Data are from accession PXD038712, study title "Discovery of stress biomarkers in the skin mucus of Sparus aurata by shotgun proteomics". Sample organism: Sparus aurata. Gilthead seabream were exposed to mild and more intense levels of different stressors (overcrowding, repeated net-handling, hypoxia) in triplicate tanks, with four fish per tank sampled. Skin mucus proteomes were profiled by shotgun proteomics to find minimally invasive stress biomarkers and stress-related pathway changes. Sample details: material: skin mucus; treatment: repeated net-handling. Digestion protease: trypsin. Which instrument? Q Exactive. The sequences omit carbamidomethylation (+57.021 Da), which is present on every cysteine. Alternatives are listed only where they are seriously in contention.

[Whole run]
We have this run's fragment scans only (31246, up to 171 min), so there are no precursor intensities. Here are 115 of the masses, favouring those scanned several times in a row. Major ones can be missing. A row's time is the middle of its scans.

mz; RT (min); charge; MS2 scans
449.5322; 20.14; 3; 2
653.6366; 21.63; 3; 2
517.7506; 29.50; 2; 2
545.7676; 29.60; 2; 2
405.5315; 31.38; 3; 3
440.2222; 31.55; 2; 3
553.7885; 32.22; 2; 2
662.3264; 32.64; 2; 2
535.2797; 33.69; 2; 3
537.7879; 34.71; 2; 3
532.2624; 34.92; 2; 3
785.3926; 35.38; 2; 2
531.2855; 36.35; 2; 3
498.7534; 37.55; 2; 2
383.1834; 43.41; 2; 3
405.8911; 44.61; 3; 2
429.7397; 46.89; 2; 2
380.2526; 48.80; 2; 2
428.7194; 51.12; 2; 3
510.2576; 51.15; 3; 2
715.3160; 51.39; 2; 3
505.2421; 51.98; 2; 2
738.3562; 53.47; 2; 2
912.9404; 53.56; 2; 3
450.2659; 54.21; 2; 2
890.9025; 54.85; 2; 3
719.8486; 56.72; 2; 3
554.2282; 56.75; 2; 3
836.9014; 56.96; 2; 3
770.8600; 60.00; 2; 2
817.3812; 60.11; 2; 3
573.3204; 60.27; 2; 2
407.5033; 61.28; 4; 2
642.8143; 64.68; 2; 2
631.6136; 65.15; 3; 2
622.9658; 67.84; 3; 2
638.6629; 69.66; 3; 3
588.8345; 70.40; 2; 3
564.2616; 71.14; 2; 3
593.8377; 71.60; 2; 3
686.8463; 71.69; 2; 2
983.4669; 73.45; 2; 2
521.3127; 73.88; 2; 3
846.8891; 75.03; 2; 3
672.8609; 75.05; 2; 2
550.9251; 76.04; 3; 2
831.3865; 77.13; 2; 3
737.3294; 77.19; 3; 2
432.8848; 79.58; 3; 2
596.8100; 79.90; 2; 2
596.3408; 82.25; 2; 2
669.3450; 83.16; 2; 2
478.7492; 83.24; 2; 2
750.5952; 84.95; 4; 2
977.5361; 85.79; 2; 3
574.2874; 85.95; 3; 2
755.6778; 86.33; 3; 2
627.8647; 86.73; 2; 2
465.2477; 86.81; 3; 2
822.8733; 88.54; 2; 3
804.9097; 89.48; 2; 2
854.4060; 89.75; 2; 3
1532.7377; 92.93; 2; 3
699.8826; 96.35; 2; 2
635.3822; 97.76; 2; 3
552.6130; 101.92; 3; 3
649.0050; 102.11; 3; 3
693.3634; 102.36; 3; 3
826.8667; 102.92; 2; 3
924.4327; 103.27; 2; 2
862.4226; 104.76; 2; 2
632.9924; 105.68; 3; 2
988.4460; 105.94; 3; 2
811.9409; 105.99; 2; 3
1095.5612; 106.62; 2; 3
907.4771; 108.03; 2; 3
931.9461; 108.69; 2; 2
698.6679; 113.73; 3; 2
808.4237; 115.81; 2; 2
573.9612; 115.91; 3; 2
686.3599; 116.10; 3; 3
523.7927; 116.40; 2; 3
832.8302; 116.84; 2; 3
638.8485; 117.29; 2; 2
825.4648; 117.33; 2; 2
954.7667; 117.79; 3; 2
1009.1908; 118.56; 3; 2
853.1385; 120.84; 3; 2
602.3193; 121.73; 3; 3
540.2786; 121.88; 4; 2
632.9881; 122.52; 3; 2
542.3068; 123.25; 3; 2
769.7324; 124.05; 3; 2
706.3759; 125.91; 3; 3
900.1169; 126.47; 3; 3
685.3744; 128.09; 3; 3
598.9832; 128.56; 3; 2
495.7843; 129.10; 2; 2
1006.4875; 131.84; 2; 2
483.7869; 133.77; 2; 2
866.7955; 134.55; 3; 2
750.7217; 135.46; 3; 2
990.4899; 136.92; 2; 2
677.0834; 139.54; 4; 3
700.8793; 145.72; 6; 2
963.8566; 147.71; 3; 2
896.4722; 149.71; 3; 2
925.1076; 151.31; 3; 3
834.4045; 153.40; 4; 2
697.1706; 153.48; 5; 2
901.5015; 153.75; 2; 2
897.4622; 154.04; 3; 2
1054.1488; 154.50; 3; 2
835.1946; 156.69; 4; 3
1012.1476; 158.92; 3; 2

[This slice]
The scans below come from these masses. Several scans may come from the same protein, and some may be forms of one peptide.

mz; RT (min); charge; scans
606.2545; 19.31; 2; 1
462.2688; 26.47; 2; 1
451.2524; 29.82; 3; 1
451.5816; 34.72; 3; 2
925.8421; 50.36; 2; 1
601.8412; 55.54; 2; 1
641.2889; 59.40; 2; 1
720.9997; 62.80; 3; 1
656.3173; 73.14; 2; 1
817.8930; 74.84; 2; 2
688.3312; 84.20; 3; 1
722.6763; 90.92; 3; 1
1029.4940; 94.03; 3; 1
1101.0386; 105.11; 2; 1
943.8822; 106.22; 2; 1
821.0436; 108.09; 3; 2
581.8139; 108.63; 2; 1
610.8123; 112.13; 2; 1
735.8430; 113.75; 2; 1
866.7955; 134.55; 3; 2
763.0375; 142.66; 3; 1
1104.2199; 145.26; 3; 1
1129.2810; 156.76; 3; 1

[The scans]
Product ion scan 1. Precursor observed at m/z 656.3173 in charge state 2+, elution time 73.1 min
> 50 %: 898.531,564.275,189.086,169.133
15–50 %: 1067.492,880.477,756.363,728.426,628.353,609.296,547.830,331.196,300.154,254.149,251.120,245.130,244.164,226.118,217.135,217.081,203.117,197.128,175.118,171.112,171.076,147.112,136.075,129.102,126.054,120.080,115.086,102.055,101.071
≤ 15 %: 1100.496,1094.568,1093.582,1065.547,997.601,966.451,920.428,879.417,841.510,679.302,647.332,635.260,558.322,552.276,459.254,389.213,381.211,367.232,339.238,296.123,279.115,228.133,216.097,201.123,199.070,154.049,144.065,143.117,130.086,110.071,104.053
Matched peaks: y4 564.275 | imm(Y) 136.075 | a2 217.135 | y9 1067.492 | imm(E) 102.055 | y1 175.118 | b2 245.130 | y7 879.417 | imm(M) 104.053 | y8 966.451 | y5 679.302
Hits:
1. LMTSSLDPYER 99%
Protein: RNA binding motif protein 4.3 (LOC115589474, A0A671XUQ8)

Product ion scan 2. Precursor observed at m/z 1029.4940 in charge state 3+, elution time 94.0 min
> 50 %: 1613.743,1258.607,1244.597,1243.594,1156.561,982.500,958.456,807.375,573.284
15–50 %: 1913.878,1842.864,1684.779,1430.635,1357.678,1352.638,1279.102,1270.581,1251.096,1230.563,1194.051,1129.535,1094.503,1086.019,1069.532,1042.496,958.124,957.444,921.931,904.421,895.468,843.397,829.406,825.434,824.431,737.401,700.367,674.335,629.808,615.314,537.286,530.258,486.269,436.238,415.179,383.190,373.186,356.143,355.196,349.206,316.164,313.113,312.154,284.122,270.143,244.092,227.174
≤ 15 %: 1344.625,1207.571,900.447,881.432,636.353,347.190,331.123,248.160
Matched peaks: b13 1244.597 | y28^3 13C 958.456 | y14 1613.743 | y11 1258.607 | y14^2 807.375 | y5 573.284 | y23^2 1194.051 | y25^2 1279.102 | y17^2 921.931 | y18^2 957.444 | y22^2 1129.535 | b5 530.258 | internal DPA 284.122 | y28^3 958.124 | y26^2 1352.638 | y11^2 629.808 | b4 383.190 | y8 904.421 | internal PAF 316.164 | y15 1684.779 | internal PAFGL 486.269 | y21^2 1086.019 | internal PAFGLE 615.314 | b3 312.154 | y17 1842.864 | b7 700.367 | b8 829.406 | y20^2 1042.496 | internal PAFG 373.186 | y6 674.335 | y18 1913.878 | internal PEE 356.143 | a4 355.196 | internal TAP 270.143 | y25-NH3^2 1270.581 | y3 347.190
Hits:
1. VDPAFGLESSGIAGTAPEEPEKTETPEAEK 99%
Protein: SWI/SNF related, matrix associated, actin dependent regulator of chromatin subfamily c member 2 (smarcc1a, A0A671UVZ3)

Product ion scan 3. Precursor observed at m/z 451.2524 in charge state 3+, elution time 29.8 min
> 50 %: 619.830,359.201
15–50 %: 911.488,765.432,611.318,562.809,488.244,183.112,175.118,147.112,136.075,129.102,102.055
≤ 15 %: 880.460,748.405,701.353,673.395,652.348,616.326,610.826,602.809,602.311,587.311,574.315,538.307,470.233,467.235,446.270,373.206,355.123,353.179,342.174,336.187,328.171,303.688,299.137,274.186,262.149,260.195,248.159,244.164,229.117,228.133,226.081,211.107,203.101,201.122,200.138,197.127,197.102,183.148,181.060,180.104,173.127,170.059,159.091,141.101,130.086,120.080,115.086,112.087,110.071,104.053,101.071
Matched peaks: y11^2 619.830 | y3 359.201 | y10^2 562.809 | y1 175.118 | imm(E) 102.055 | y4 488.244 | y11-NH3^2 611.318 | b7 765.432 | y8 911.488 | y5 587.311 | y3-NH3 342.174 | internal VE-CO 201.122 | b7-NH3 748.405 | y6 701.353 | b2-NH3 211.107 | internal NGR 328.171 | b2 228.133 | y4-H2O 470.233 | y3^2 180.104 | imm(R-NH3) 112.087 | b5 538.307 | internal VE 229.117 | a2 200.138 | y11-H2O^2 610.826 | y2 262.149
Hits:
1. LNGRPINVEPSR 99%
Protein: RNA binding motif protein 4.3 (LOC115589474, A0A671XUQ8)

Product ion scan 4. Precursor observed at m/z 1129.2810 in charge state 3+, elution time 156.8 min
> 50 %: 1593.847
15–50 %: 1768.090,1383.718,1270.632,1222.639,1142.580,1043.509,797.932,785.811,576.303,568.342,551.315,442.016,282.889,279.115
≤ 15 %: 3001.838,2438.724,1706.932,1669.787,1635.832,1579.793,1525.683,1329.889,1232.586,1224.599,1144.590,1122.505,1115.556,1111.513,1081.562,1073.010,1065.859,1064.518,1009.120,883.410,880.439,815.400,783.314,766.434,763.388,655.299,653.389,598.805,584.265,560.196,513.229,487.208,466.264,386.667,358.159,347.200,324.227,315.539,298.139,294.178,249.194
Matched peaks: none
Hits: unknown

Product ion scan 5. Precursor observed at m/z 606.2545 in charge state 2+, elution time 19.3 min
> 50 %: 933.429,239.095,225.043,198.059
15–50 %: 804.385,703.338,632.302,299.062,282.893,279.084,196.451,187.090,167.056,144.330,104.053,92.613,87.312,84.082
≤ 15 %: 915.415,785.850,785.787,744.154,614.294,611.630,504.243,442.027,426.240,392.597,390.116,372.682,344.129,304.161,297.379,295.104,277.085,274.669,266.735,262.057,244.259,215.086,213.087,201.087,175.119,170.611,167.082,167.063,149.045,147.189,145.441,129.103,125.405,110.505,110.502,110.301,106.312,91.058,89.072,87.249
Matched peaks: y8 933.429 | y7 804.385 | b2 279.084 | y6 703.338 | imm(M) 104.053 | y5 632.302 | y1 175.119 | y2 304.161 | y8-H2O 915.415 | y4 504.243 | b2-CH4SO 215.086 | b3-CH4SO 344.129 | y5-H2O 614.294 | b3-H2O 390.116
Hits:
1. MM[Oxidation]ETAQAEER 80%
2. M[Oxidation]METAQAEER 20%
The fragments leave the site open.
Protein: Ras-related protein Rab-21 (RAB21, A0A671WAL2)

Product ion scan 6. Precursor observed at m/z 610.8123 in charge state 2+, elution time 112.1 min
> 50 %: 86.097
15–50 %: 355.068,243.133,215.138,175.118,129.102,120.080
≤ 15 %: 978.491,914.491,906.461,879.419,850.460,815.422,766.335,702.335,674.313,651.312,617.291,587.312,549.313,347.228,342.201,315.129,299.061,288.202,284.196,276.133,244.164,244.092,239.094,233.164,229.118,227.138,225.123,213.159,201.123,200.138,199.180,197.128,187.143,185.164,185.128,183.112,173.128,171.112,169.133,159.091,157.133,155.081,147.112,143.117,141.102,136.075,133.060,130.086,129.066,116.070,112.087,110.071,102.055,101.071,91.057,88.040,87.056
Matched peaks: imm(L/I) 86.097 | b2 243.133 | a2 215.138 | y1 175.118 | imm(E) 102.055 | y6 766.335 | y8-CH4SO 914.491 | y7 879.419 | y8 978.491 | y7-CH4SO 815.422 | y6-CH4SO 702.335 | b3 342.201 | y5-CH4SO 587.312 | y5 651.312 | imm(D) 88.040 | b2-H2O 225.123 | imm(R-NH3) 112.087
Hits:
1. IEVIDIM[Oxidation]TDR 99%
Protein: Heterogeneous nuclear ribonucleoprotein A1b (HNRNPA1L2, A0A671X7L2)

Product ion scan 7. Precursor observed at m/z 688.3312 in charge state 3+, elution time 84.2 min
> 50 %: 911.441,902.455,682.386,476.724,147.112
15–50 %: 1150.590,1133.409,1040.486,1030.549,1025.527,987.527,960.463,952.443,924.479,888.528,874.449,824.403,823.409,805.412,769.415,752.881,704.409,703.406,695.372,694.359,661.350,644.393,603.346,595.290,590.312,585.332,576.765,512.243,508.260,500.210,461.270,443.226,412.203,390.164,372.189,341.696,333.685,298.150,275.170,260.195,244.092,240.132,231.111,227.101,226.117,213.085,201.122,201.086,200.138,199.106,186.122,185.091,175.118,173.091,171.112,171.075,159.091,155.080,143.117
Matched peaks: y1 147.112 | y9 911.441 | b8^2 476.724 | y7 661.350 | b6 694.359 | y8 824.403 | b7^2 412.203 | b9^2 512.243 | b7 823.409 | y2-H2O 200.138 | y10 1040.486 | b5 595.290 | b4 508.260 | b10^2 576.765 | y5 461.270 | y6 590.312 | y3 275.170 | b5^2 298.150 | b8 952.443 | y2-NH3 201.122
Hits:
1. DRHVSVEEAESYAESVGAK 90%
Protein: Ras-related protein Rab-21 (RAB21, A0A671WAL2)
Probable second peptide in the scan: PEYLDDPSVLTK (2+, m/z 688.85): b2 227.101 | b3 390.164 | y6 644.393 | y8 874.449 | y9 987.527 | y10 1150.590

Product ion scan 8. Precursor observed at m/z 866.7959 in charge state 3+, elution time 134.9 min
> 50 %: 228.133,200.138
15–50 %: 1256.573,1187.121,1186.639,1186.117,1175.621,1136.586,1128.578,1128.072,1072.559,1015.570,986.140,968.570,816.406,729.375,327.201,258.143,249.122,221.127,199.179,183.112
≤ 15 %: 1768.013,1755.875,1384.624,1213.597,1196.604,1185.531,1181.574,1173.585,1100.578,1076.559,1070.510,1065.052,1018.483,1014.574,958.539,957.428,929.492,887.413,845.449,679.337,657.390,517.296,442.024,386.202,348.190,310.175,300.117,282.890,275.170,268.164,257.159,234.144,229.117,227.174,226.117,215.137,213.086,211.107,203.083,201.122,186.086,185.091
Matched peaks: a2 200.138 | b2 228.133 | b3 327.201 | y7 816.406 | y19^2 1136.586 | y6 729.375 | y19-NH3^2 13C 1128.578 | y18^2 1072.559 | internal LS-H2O 183.112 | y20^2 1186.117 | y19-NH3^2 1128.072 | y2-NH3 258.143 | y10 1175.621 | y2 275.170 | y4 517.296 | y9 1076.559 | internal PIVFLS 657.390 | y3-H2O 386.202 | internal DI 229.117 | internal LS 201.122 | y2-H2O 257.159 | y8 929.492 | internal PD 213.086 | internal FLS 348.190 | b3-NH3 310.175 | internal SPD 300.117 | internal SP 185.091 | b2-NH3 211.107 | internal LT 215.137 | b10 1213.597
Hits:
1. NLVQNNCLTRPIVFLSPDIEQK 99%
Protein: SWI/SNF related, matrix associated, actin dependent regulator of chromatin subfamily c member 2 (smarcc1a, A0A671UVZ3)

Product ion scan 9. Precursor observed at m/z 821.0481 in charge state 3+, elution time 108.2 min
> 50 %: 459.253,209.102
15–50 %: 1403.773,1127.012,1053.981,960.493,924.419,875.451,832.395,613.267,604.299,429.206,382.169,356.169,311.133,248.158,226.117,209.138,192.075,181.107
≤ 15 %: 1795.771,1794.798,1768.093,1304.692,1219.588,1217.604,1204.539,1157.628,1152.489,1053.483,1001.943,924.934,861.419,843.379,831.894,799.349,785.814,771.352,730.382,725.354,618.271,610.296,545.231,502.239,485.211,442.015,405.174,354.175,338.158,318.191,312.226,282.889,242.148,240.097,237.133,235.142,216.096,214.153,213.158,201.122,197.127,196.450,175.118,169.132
Matched peaks: b2 209.102 | y4 459.253 | b3 356.169 | a2 181.107 | y19^2 1127.012 | y15^2 13C 832.395 | y18^2 13C 1053.981 | y2 248.158 | y8 960.493 | b5 613.267 | b4 485.211 | b6 799.349 | y16^2 924.934 | b17^2 1001.943 | y7 861.419 | internal FEQ 405.174 | y15^2 831.894 | y10 1219.588 | internal VMRD 502.239 | y10^2 610.296 | b3-H2O 338.158 | internal NT 216.096 | y6 730.382 | y18^2 1053.483 | a6 771.352
Hits:
1. AHFEQWGGLTDCVVMRDPNTK 99%
Protein: Heterogeneous nuclear ribonucleoprotein A1b (HNRNPA1L2, A0A671X7L2)

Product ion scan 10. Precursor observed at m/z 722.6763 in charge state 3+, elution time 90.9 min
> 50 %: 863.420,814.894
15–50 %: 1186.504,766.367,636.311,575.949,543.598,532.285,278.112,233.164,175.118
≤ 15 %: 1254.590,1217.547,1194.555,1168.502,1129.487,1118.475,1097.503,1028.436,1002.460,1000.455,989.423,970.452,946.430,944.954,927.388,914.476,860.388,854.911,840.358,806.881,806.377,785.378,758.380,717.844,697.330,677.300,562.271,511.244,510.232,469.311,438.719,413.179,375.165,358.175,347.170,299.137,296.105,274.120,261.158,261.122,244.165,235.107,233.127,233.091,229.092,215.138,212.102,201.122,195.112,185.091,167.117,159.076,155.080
Matched peaks: y14^2 863.420 | y13^2 814.894 | y12^2 766.367 | y4 532.285 | b3 278.112 | y10^2 636.311 | y1 175.118 | internal YP-CO 233.127 | y13-NH3^2 13C 806.881 | internal PP 195.112 | y14-NH3^2 854.911 | internal YP 261.122 | y13-NH3^2 806.377 | y15^2 944.954 | y6 758.380 | internal YPP 358.175 | internal PP-CO 167.117 | y11^2 717.844 | y10-NH3 1254.590 | y7 914.476
Hits:
1. GGYYPPPYPMERPEPPYR 99%
Protein: a variant or close relative of RNA binding motif protein 4.3 (LOC115589474, A0A671XUQ8)

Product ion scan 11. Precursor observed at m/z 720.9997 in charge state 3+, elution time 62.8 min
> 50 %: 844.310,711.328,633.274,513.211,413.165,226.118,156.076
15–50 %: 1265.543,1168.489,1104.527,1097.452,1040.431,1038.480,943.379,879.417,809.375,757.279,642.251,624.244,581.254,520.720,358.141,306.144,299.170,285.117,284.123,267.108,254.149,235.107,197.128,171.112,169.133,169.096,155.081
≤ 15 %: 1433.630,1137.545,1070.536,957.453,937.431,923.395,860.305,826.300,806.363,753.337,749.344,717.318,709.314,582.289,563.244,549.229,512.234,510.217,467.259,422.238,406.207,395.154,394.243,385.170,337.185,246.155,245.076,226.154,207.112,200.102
Matched peaks: none
Hits: no confident match

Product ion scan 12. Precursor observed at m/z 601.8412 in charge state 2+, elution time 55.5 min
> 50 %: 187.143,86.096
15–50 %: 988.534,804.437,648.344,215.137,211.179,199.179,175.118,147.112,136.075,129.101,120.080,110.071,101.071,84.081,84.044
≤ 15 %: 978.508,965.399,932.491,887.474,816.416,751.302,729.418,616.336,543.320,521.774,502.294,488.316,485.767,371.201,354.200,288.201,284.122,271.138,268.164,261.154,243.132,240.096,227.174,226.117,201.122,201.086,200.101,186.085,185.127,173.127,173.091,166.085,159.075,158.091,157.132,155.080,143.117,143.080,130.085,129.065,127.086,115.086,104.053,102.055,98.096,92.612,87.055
Matched peaks: imm(L/I) 86.096 | a2 187.143 | imm(Q) 101.071 | y1-H2O 129.101 | b2 215.137 | imm(K-NH3) 84.081 | imm(Q-NH3) 84.044 | y9 988.534 | y1 147.112 | y5 616.336 | y2 261.154 | imm(N) 87.055 | y1-NH3 130.085 | y9-H2O^2 485.767 | y4 502.294 | y6 729.418 | y3-H2O 371.201
Hits:
1. TLTGTLNLQNK 99%
Protein: WD repeat-containing protein 11 (WDR11, A0A671XGM0)
Probable second peptide in the scan: AAQQGVCSILR (2+, m/z 601.82): b2 143.080 | y1 175.118 | b3 271.138 | y2 288.201 | y4 488.316 | y5 648.344 | y7 804.437 | y8 932.491

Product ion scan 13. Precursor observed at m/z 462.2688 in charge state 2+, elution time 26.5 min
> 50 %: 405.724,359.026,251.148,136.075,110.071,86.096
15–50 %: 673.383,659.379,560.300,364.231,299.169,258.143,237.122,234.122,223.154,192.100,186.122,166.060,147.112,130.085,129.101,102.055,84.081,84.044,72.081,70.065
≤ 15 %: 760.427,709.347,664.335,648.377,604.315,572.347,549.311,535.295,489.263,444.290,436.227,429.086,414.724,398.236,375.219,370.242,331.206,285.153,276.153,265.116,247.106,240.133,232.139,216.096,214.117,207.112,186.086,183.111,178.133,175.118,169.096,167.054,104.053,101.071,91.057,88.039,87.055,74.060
Matched peaks: b2 251.148 | y7^2 405.724 | imm(L/I) 86.096 | imm(H) 110.071 | imm(V) 72.081 | y1 147.112 | y1-H2O 129.101 | a2 223.154 | y6 673.383 | imm(K-NH3) 84.081 | imm(E) 102.055 | y1-NH3 130.085 | y5 560.300 | internal NV-CO 186.122 | imm(E-H2O) 84.044 | y2-H2O 258.143 | b3 364.231 | internal IAN 299.169 | y2 276.153 | b5 549.311 | y4 489.263 | internal IANV 398.236 | b6 648.377 | internal AN 186.086 | imm(N) 87.055 | internal NV 214.117 | y3 375.219 | internal HIAN 436.227 | internal ANV 285.153
Hits:
1. LHIANVEK 99%
Protein: RNA binding motif protein 4.3 (LOC115589474, A0A671XUQ8)
Probable second peptide in the scan: YTSQIVGR (2+, m/z 462.25): y1 175.118 | y2 232.139 | b2 265.116 | y3 331.206 | y4 444.290 | y5 572.347 | y6 659.379 | y7 760.427

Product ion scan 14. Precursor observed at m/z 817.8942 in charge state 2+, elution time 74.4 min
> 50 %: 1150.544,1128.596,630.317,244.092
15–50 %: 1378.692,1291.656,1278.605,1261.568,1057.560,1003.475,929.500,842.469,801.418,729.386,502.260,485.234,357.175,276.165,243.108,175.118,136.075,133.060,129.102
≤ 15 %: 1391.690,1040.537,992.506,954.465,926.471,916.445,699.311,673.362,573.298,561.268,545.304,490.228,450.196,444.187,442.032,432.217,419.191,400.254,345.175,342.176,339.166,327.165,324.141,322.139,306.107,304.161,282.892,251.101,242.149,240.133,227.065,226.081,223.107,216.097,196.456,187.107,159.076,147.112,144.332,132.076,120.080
Matched peaks: b2 244.092 | y9 1150.544 | y8 1003.475 | y6 801.418 | y10 1278.605 | b3 357.175 | y1 175.118 | b4 485.234 | y10-NH3 1261.568 | y3 432.217 | b2-H2O 226.081 | b2-NH3 227.065 | y2 304.161 | y7 916.445 | imm(F) 120.080 | y11 1391.690 | y5 673.362 | y4 545.304 | a2 216.097 | b3-H2O 339.166
Hits:
1. DQLQFSDQQLQER 99%
Protein: von Willebrand factor A domain-containing protein 8 (VWA8, A0A671YBV1)

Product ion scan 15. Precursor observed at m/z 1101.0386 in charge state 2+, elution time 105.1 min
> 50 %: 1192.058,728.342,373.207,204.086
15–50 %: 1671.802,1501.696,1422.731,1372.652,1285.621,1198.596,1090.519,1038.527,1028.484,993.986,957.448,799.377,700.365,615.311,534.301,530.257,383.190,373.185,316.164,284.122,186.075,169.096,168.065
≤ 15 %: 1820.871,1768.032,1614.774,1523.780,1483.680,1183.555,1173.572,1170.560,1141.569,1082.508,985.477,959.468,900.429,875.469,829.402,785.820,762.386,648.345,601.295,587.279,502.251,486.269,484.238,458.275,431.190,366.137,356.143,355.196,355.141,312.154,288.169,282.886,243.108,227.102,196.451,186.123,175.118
Compared with scan 2, the neutral mass is about 885.40 Da lighter. Recurring here: scan 2's b3, b4, b5, b7 and b8. Shifted by that mass: scan 2's y11 to 373.207 (y3 here), y14 to 728.342 (y6 here), y15 to 799.377 (y7 here), y17 to 957.448 (y9 here), y18 to 1028.484 (y10 here).
Matched peaks: y6 728.342 | y3 373.207 | y10 1028.484 | y14 1372.652 | internal PA 169.096 | y15 1501.696 | y9 957.448 | y17 1671.802 | y7 799.377 | y12 1198.596 | internal PAFGLE 615.311 | y13 1285.621 | b7 700.365 | b4 383.190 | y20^2 993.986 | internal PAFG 373.185 | internal DPA 284.122 | b5 530.257 | internal PAF 316.164 | b6 587.279 | b8 829.402 | y16 1614.774 | y4-H2O 484.238 | internal PAFGL 486.269 | internal PE 227.102 | internal PEE 356.143 | y11 1141.569 | y4 502.251 | b12 1173.572 | y3-H2O 355.196 | y8 900.429 | internal DPAF 431.190 | y15-H2O 1483.680 | b3 312.154
Hits:
1. VDPAFGLESSGIAGTAPEEPEK 99%
Protein: SWI/SNF related, matrix associated, actin dependent regulator of chromatin subfamily c member 2 (smarcc1a, A0A671UVZ3)

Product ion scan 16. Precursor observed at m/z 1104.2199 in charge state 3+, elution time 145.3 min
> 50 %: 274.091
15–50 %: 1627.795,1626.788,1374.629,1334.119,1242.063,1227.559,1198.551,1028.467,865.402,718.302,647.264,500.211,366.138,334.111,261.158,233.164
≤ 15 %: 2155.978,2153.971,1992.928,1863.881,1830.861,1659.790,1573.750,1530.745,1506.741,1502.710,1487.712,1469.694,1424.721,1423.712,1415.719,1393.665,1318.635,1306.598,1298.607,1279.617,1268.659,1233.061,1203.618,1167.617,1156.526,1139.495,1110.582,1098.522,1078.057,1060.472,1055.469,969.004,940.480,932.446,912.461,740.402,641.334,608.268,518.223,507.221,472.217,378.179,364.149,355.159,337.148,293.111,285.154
Matched peaks: y11 1227.559 | b2 261.158 | y8 865.402 | y12 1374.629 | y9 1028.467 | a2 233.164 | y5 608.268 | y10 1156.526 | b17^2 912.461 | y3 378.179 | y10-NH3 1139.495 | y13 1487.712 | b18^2 969.004 | y4 507.221 | internal IGN 285.154 | b20^2 1078.057 | y13-H2O 1469.694 | b29-H2O^2 1573.750
Hits:
1. IFIGNLSQHAGKEEVEALFAQYGTVTECAK 90%
Protein: RNA binding motif protein 4.3 (LOC115589474, A0A671XUQ8)

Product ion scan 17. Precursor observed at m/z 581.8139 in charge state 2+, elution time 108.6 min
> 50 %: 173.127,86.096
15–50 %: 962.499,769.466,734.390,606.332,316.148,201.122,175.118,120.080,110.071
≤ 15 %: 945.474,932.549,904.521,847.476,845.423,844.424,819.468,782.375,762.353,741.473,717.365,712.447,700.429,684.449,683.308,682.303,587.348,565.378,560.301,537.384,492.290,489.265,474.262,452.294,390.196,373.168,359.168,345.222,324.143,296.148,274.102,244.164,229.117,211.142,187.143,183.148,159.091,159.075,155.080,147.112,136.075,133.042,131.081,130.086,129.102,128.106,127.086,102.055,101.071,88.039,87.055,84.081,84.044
Matched peaks: imm(L/I) 86.096 | a2 173.127 | imm(F) 120.080 | y8 962.499 | b2 201.122 | b3 316.148 | y6 734.390 | y5 606.332 | y1 175.118 | internal ID 229.117 | y7 847.476 | imm(N) 87.055 | imm(Q-NH3) 84.044 | imm(Q) 101.071 | y3 345.222 | y4 492.290 | y6-NH3 717.365 | imm(D) 88.039 | y8-NH3 945.474
Hits:
1. SIDLQNFGLR 99%
Protein: SWI/SNF related, matrix associated, actin dependent regulator of chromatin subfamily c member 2 (smarcc1a, A0A671UVZ3)
Probable second peptide in the scan: RPVVIFGPISDAVNEK (3+, m/z 580.99): y1 147.112 | y3 390.196 | b4 452.294 | y4 489.265 | y5 560.301 | b5 565.378 | b6 712.447 | y7 762.353 | b7 769.466

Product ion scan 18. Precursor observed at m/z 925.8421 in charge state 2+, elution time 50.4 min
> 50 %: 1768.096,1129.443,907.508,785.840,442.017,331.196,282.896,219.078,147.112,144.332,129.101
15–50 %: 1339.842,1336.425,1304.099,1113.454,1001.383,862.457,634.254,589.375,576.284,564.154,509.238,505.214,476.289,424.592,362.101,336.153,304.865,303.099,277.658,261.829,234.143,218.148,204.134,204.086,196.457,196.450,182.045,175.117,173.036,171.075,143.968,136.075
Matched peaks: y1-H2O 129.101 | y11 1129.443 | a2 219.078 | y1 147.112 | y2 234.143 | y9 1001.383 | b5 564.154 | b3 362.101 | y5 509.238
Hits:
1. DMDDSSAGASM[Oxidation]EEGSMSK 90%
Protein: SWI/SNF related, matrix associated, actin dependent regulator of chromatin subfamily c member 2 (smarcc1a, A0A671UVZ3)

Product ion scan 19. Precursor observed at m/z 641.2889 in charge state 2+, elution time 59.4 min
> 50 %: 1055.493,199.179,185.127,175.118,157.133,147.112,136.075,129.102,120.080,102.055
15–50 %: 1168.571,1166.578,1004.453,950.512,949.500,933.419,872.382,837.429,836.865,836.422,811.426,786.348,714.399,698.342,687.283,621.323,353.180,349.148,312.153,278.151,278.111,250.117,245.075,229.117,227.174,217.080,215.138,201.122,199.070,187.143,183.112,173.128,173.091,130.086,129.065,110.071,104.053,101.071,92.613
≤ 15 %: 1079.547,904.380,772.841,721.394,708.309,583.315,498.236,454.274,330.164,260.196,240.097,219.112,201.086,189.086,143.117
Matched peaks: imm(Y) 136.075 | imm(E) 102.055 | y1 175.118 | imm(F) 120.080 | imm(H) 110.071 | a2 250.117 | y5 687.283 | b2 278.111 | imm(M) 104.053 | y7 933.419 | y6 786.348 | b3 349.148 | y8 1004.453
Hits:
1. NYAFVHMEDR 99%
Protein: RNA binding motif protein 4.3 (LOC115589474, A0A671XUQ8)

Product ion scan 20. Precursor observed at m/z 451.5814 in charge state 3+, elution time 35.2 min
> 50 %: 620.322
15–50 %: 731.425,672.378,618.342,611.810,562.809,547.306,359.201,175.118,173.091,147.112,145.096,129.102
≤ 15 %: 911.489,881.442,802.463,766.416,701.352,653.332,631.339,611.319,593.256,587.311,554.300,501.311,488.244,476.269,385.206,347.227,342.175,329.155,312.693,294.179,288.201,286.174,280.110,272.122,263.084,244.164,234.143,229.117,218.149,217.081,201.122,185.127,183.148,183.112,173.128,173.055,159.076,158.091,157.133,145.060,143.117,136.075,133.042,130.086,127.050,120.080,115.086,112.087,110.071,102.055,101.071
Compared with scan 3, the neutral mass is about 0.99 Da heavier. The peaks in common include scan 3's y1, y3, y4, y5, y6, y8 and y10^2. Moved by the same mass, divided by the ion's charge: scan 3's b2 to 229.117, b7 to 766.416, y11^2 to 620.322.
Matched peaks: y11^2 620.322 | y10^2 562.809 | y3 359.201 | y1 175.118 | y11-NH3^2 611.810 | imm(E) 102.055 | b7 766.416 | y8 911.489 | y4 488.244 | internal N[Deamidated]GR 329.155 | y3-NH3 342.175 | a2 201.122 | y5 587.311 | y6 701.352 | imm(R-NH3) 112.087 | y11-H2O^2 611.319 | b2 229.117 | y10-NH3^2 554.300 | y1-NH3 158.091
Hits:
1. LN[Deamidated]GRPINVEPSR 99%
Protein: RNA binding motif protein 4.3 (LOC115589474, A0A671XUQ8)

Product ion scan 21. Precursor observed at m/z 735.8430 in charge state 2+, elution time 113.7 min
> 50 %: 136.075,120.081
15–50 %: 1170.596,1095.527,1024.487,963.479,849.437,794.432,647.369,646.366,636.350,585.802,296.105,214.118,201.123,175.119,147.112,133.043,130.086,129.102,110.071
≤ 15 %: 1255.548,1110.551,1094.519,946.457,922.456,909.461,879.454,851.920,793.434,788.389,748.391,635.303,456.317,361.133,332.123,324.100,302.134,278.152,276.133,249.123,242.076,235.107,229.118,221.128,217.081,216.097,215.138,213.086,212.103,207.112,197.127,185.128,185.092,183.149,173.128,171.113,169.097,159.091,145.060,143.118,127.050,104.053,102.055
Matched peaks: imm(F) 120.081 | y1 147.112 | y1-H2O 129.102 | y1-NH3 130.086 | y8 963.479 | y7 849.437 | b3-H2O 242.076 | b4 361.133 | y2 278.152 | b2 145.060 | y9 1110.551 | y6 748.391 | imm(E) 102.055 | imm(M) 104.053 | y8-NH3 946.457 | y5 635.303 | b2-H2O 127.050
Hits:
1. GSDTFNTLDEIMK 99%
Protein: Double-strand break repair protein (MRE11, A0A671WA93)

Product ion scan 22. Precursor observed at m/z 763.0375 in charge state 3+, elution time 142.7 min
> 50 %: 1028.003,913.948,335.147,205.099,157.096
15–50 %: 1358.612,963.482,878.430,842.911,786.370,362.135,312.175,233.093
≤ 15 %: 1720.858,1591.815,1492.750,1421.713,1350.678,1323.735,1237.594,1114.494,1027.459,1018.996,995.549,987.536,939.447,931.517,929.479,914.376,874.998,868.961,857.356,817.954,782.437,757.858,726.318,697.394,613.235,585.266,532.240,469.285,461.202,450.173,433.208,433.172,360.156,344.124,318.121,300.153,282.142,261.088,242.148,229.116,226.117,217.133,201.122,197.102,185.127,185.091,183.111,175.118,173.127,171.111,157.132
Matched peaks: y2 335.147 | y16^2 913.948 | a2 205.099 | y18^2 1028.003 | b2 233.093 | y15^2 878.430 | b3 362.135 | y17^2 963.482 | y13^2 786.370 | y14^2 842.911 | y11 1358.612 | internal SL 201.122 | y1 175.118 | internal ME 261.088 | y7 914.376 | y4 613.235 | y5 726.318 | internal AL 185.127 | internal VAA 242.148 | internal SL-H2O 183.111 | y18-H2O^2 1018.996 | b4 461.202 | internal EV 229.116 | y2-NH3 318.121 | b3-H2O 344.124 | internal AL-CO 157.132 | internal VA 171.111 | y6 857.356 | y9 1114.494 | y3 450.173 | internal MEV 360.156 | y8 1027.459 | b9 929.479 | internal EVA 300.153 | b6-H2O 585.266 | internal EVA-H2O 282.142 | a4 433.208 | y12^2 757.858 | internal SL-CO 173.127 | b5 532.240
Hits:
1. TMEVAALGRPFSLGMLYDCR 99%
Protein: Uncharacterized LOC115571917 (LOC115572035, A0A671UNH8)

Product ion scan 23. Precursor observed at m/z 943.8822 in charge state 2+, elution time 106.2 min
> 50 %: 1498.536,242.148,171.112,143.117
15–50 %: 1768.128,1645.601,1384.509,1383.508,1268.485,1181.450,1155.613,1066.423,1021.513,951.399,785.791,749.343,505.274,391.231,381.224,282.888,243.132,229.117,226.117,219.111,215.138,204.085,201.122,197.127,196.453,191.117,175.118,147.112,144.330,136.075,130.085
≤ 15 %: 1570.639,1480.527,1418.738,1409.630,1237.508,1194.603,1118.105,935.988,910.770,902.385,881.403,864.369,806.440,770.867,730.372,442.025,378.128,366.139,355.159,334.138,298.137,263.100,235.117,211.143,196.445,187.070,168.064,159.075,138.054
Matched peaks: b2 171.112 | b3 242.148 | a2 143.117 | y13 1498.536 | internal AF-CO 191.117 | y3 391.231 | y1 147.112 | y12 13C 1384.509 | y4 505.274 | y11 1268.485 | y12 1383.508 | y8 951.399 | y10 1181.450 | internal AF 219.111 | y6 749.343 | y14 1645.601 | y1-NH3 130.085 | y9 1066.423 | y7 864.369 | internal AFD 334.138 | internal FD 263.100 | internal FDD 378.128 | y13-H2O 1480.527
Hits:
1. GIAFDDSDDSDEDNPFK 99%
Protein: Double-strand break repair protein (MRE11, A0A671WA93)

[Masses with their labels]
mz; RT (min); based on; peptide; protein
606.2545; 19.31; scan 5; MM[Oxidation]ETAQAEER (site uncertain); RAB21
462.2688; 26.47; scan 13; LHIANVEK; RNA binding motif protein 4.3 (A0A671XUQ8)
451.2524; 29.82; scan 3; LNGRPINVEPSR; RNA binding motif protein 4.3 (A0A671XUQ8)
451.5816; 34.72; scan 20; LN[Deamidated]GRPINVEPSR; RNA binding motif protein 4.3 (A0A671XUQ8)
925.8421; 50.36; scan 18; DMDDSSAGASM[Oxidation]EEGSMSK; smarcc1a
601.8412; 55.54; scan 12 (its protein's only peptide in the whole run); TLTGTLNLQNK; WDR11 (rests on one peptide)
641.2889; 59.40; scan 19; NYAFVHMEDR; RNA binding motif protein 4.3 (A0A671XUQ8)
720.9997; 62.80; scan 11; unassigned; -
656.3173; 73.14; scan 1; LMTSSLDPYER; RNA binding motif protein 4.3 (A0A671XUQ8)
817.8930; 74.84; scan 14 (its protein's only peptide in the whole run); DQLQFSDQQLQER; VWA8 (rests on one peptide)
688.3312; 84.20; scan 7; DRHVSVEEAESYAESVGAK; RAB21
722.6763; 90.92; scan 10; GGYYPPPYPMERPEPPYR; a variant or close relative of RNA binding motif protein 4.3 (A0A671XUQ8)
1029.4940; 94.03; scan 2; VDPAFGLESSGIAGTAPEEPEKTETPEAEK; smarcc1a
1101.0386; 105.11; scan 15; VDPAFGLESSGIAGTAPEEPEK; smarcc1a
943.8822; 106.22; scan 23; GIAFDDSDDSDEDNPFK; MRE11
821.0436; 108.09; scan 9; AHFEQWGGLTDCVVMRDPNTK; HNRNPA1L2
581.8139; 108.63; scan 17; SIDLQNFGLR; smarcc1a
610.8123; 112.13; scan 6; IEVIDIM[Oxidation]TDR; HNRNPA1L2
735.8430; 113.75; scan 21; GSDTFNTLDEIMK; MRE11
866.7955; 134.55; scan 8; NLVQNNCLTRPIVFLSPDIEQK; smarcc1a
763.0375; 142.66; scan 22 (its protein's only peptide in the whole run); TMEVAALGRPFSLGMLYDCR; Uncharacterized LOC115571917 (A0A671UNH8) (rests on one peptide)
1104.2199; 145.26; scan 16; IFIGNLSQHAGKEEVEALFAQYGTVTECAK; RNA binding motif protein 4.3 (A0A671XUQ8)
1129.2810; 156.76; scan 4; unassigned; -

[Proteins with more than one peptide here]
- Scans 1, 3, 10, 13, 16, 19 and 20: 6 peptides of RNA binding motif protein 4.3 (LOC115589474, A0A671XUQ8) or of its close relatives.
- Scans 2, 8, 15, 17 and 18: 5 peptides of SWI/SNF related, matrix associated, actin dependent regulator of chromatin subfamily c member 2 (smarcc1a, A0A671UVZ3). These scans cover residues 155-176, 368-385, 588-597 and 745-774 of its 1138 residues.
- Scans 5 and 7: 2 peptides of Ras-related protein Rab-21 (RAB21, A0A671WAL2). These scans cover residues 135-153 and 176-185 of its 220 residues.
- Scans 6 and 9: 2 peptides of Heterogeneous nuclear ribonucleoprotein A1b (HNRNPA1L2, A0A671X7L2). These scans cover residues 31-51 and 130-139 of its 344 residues.
- Scans 21 and 23: 2 peptides of Double-strand break repair protein (MRE11, A0A671WA93). These scans cover residues 33-45 and 672-688 of its 693 residues.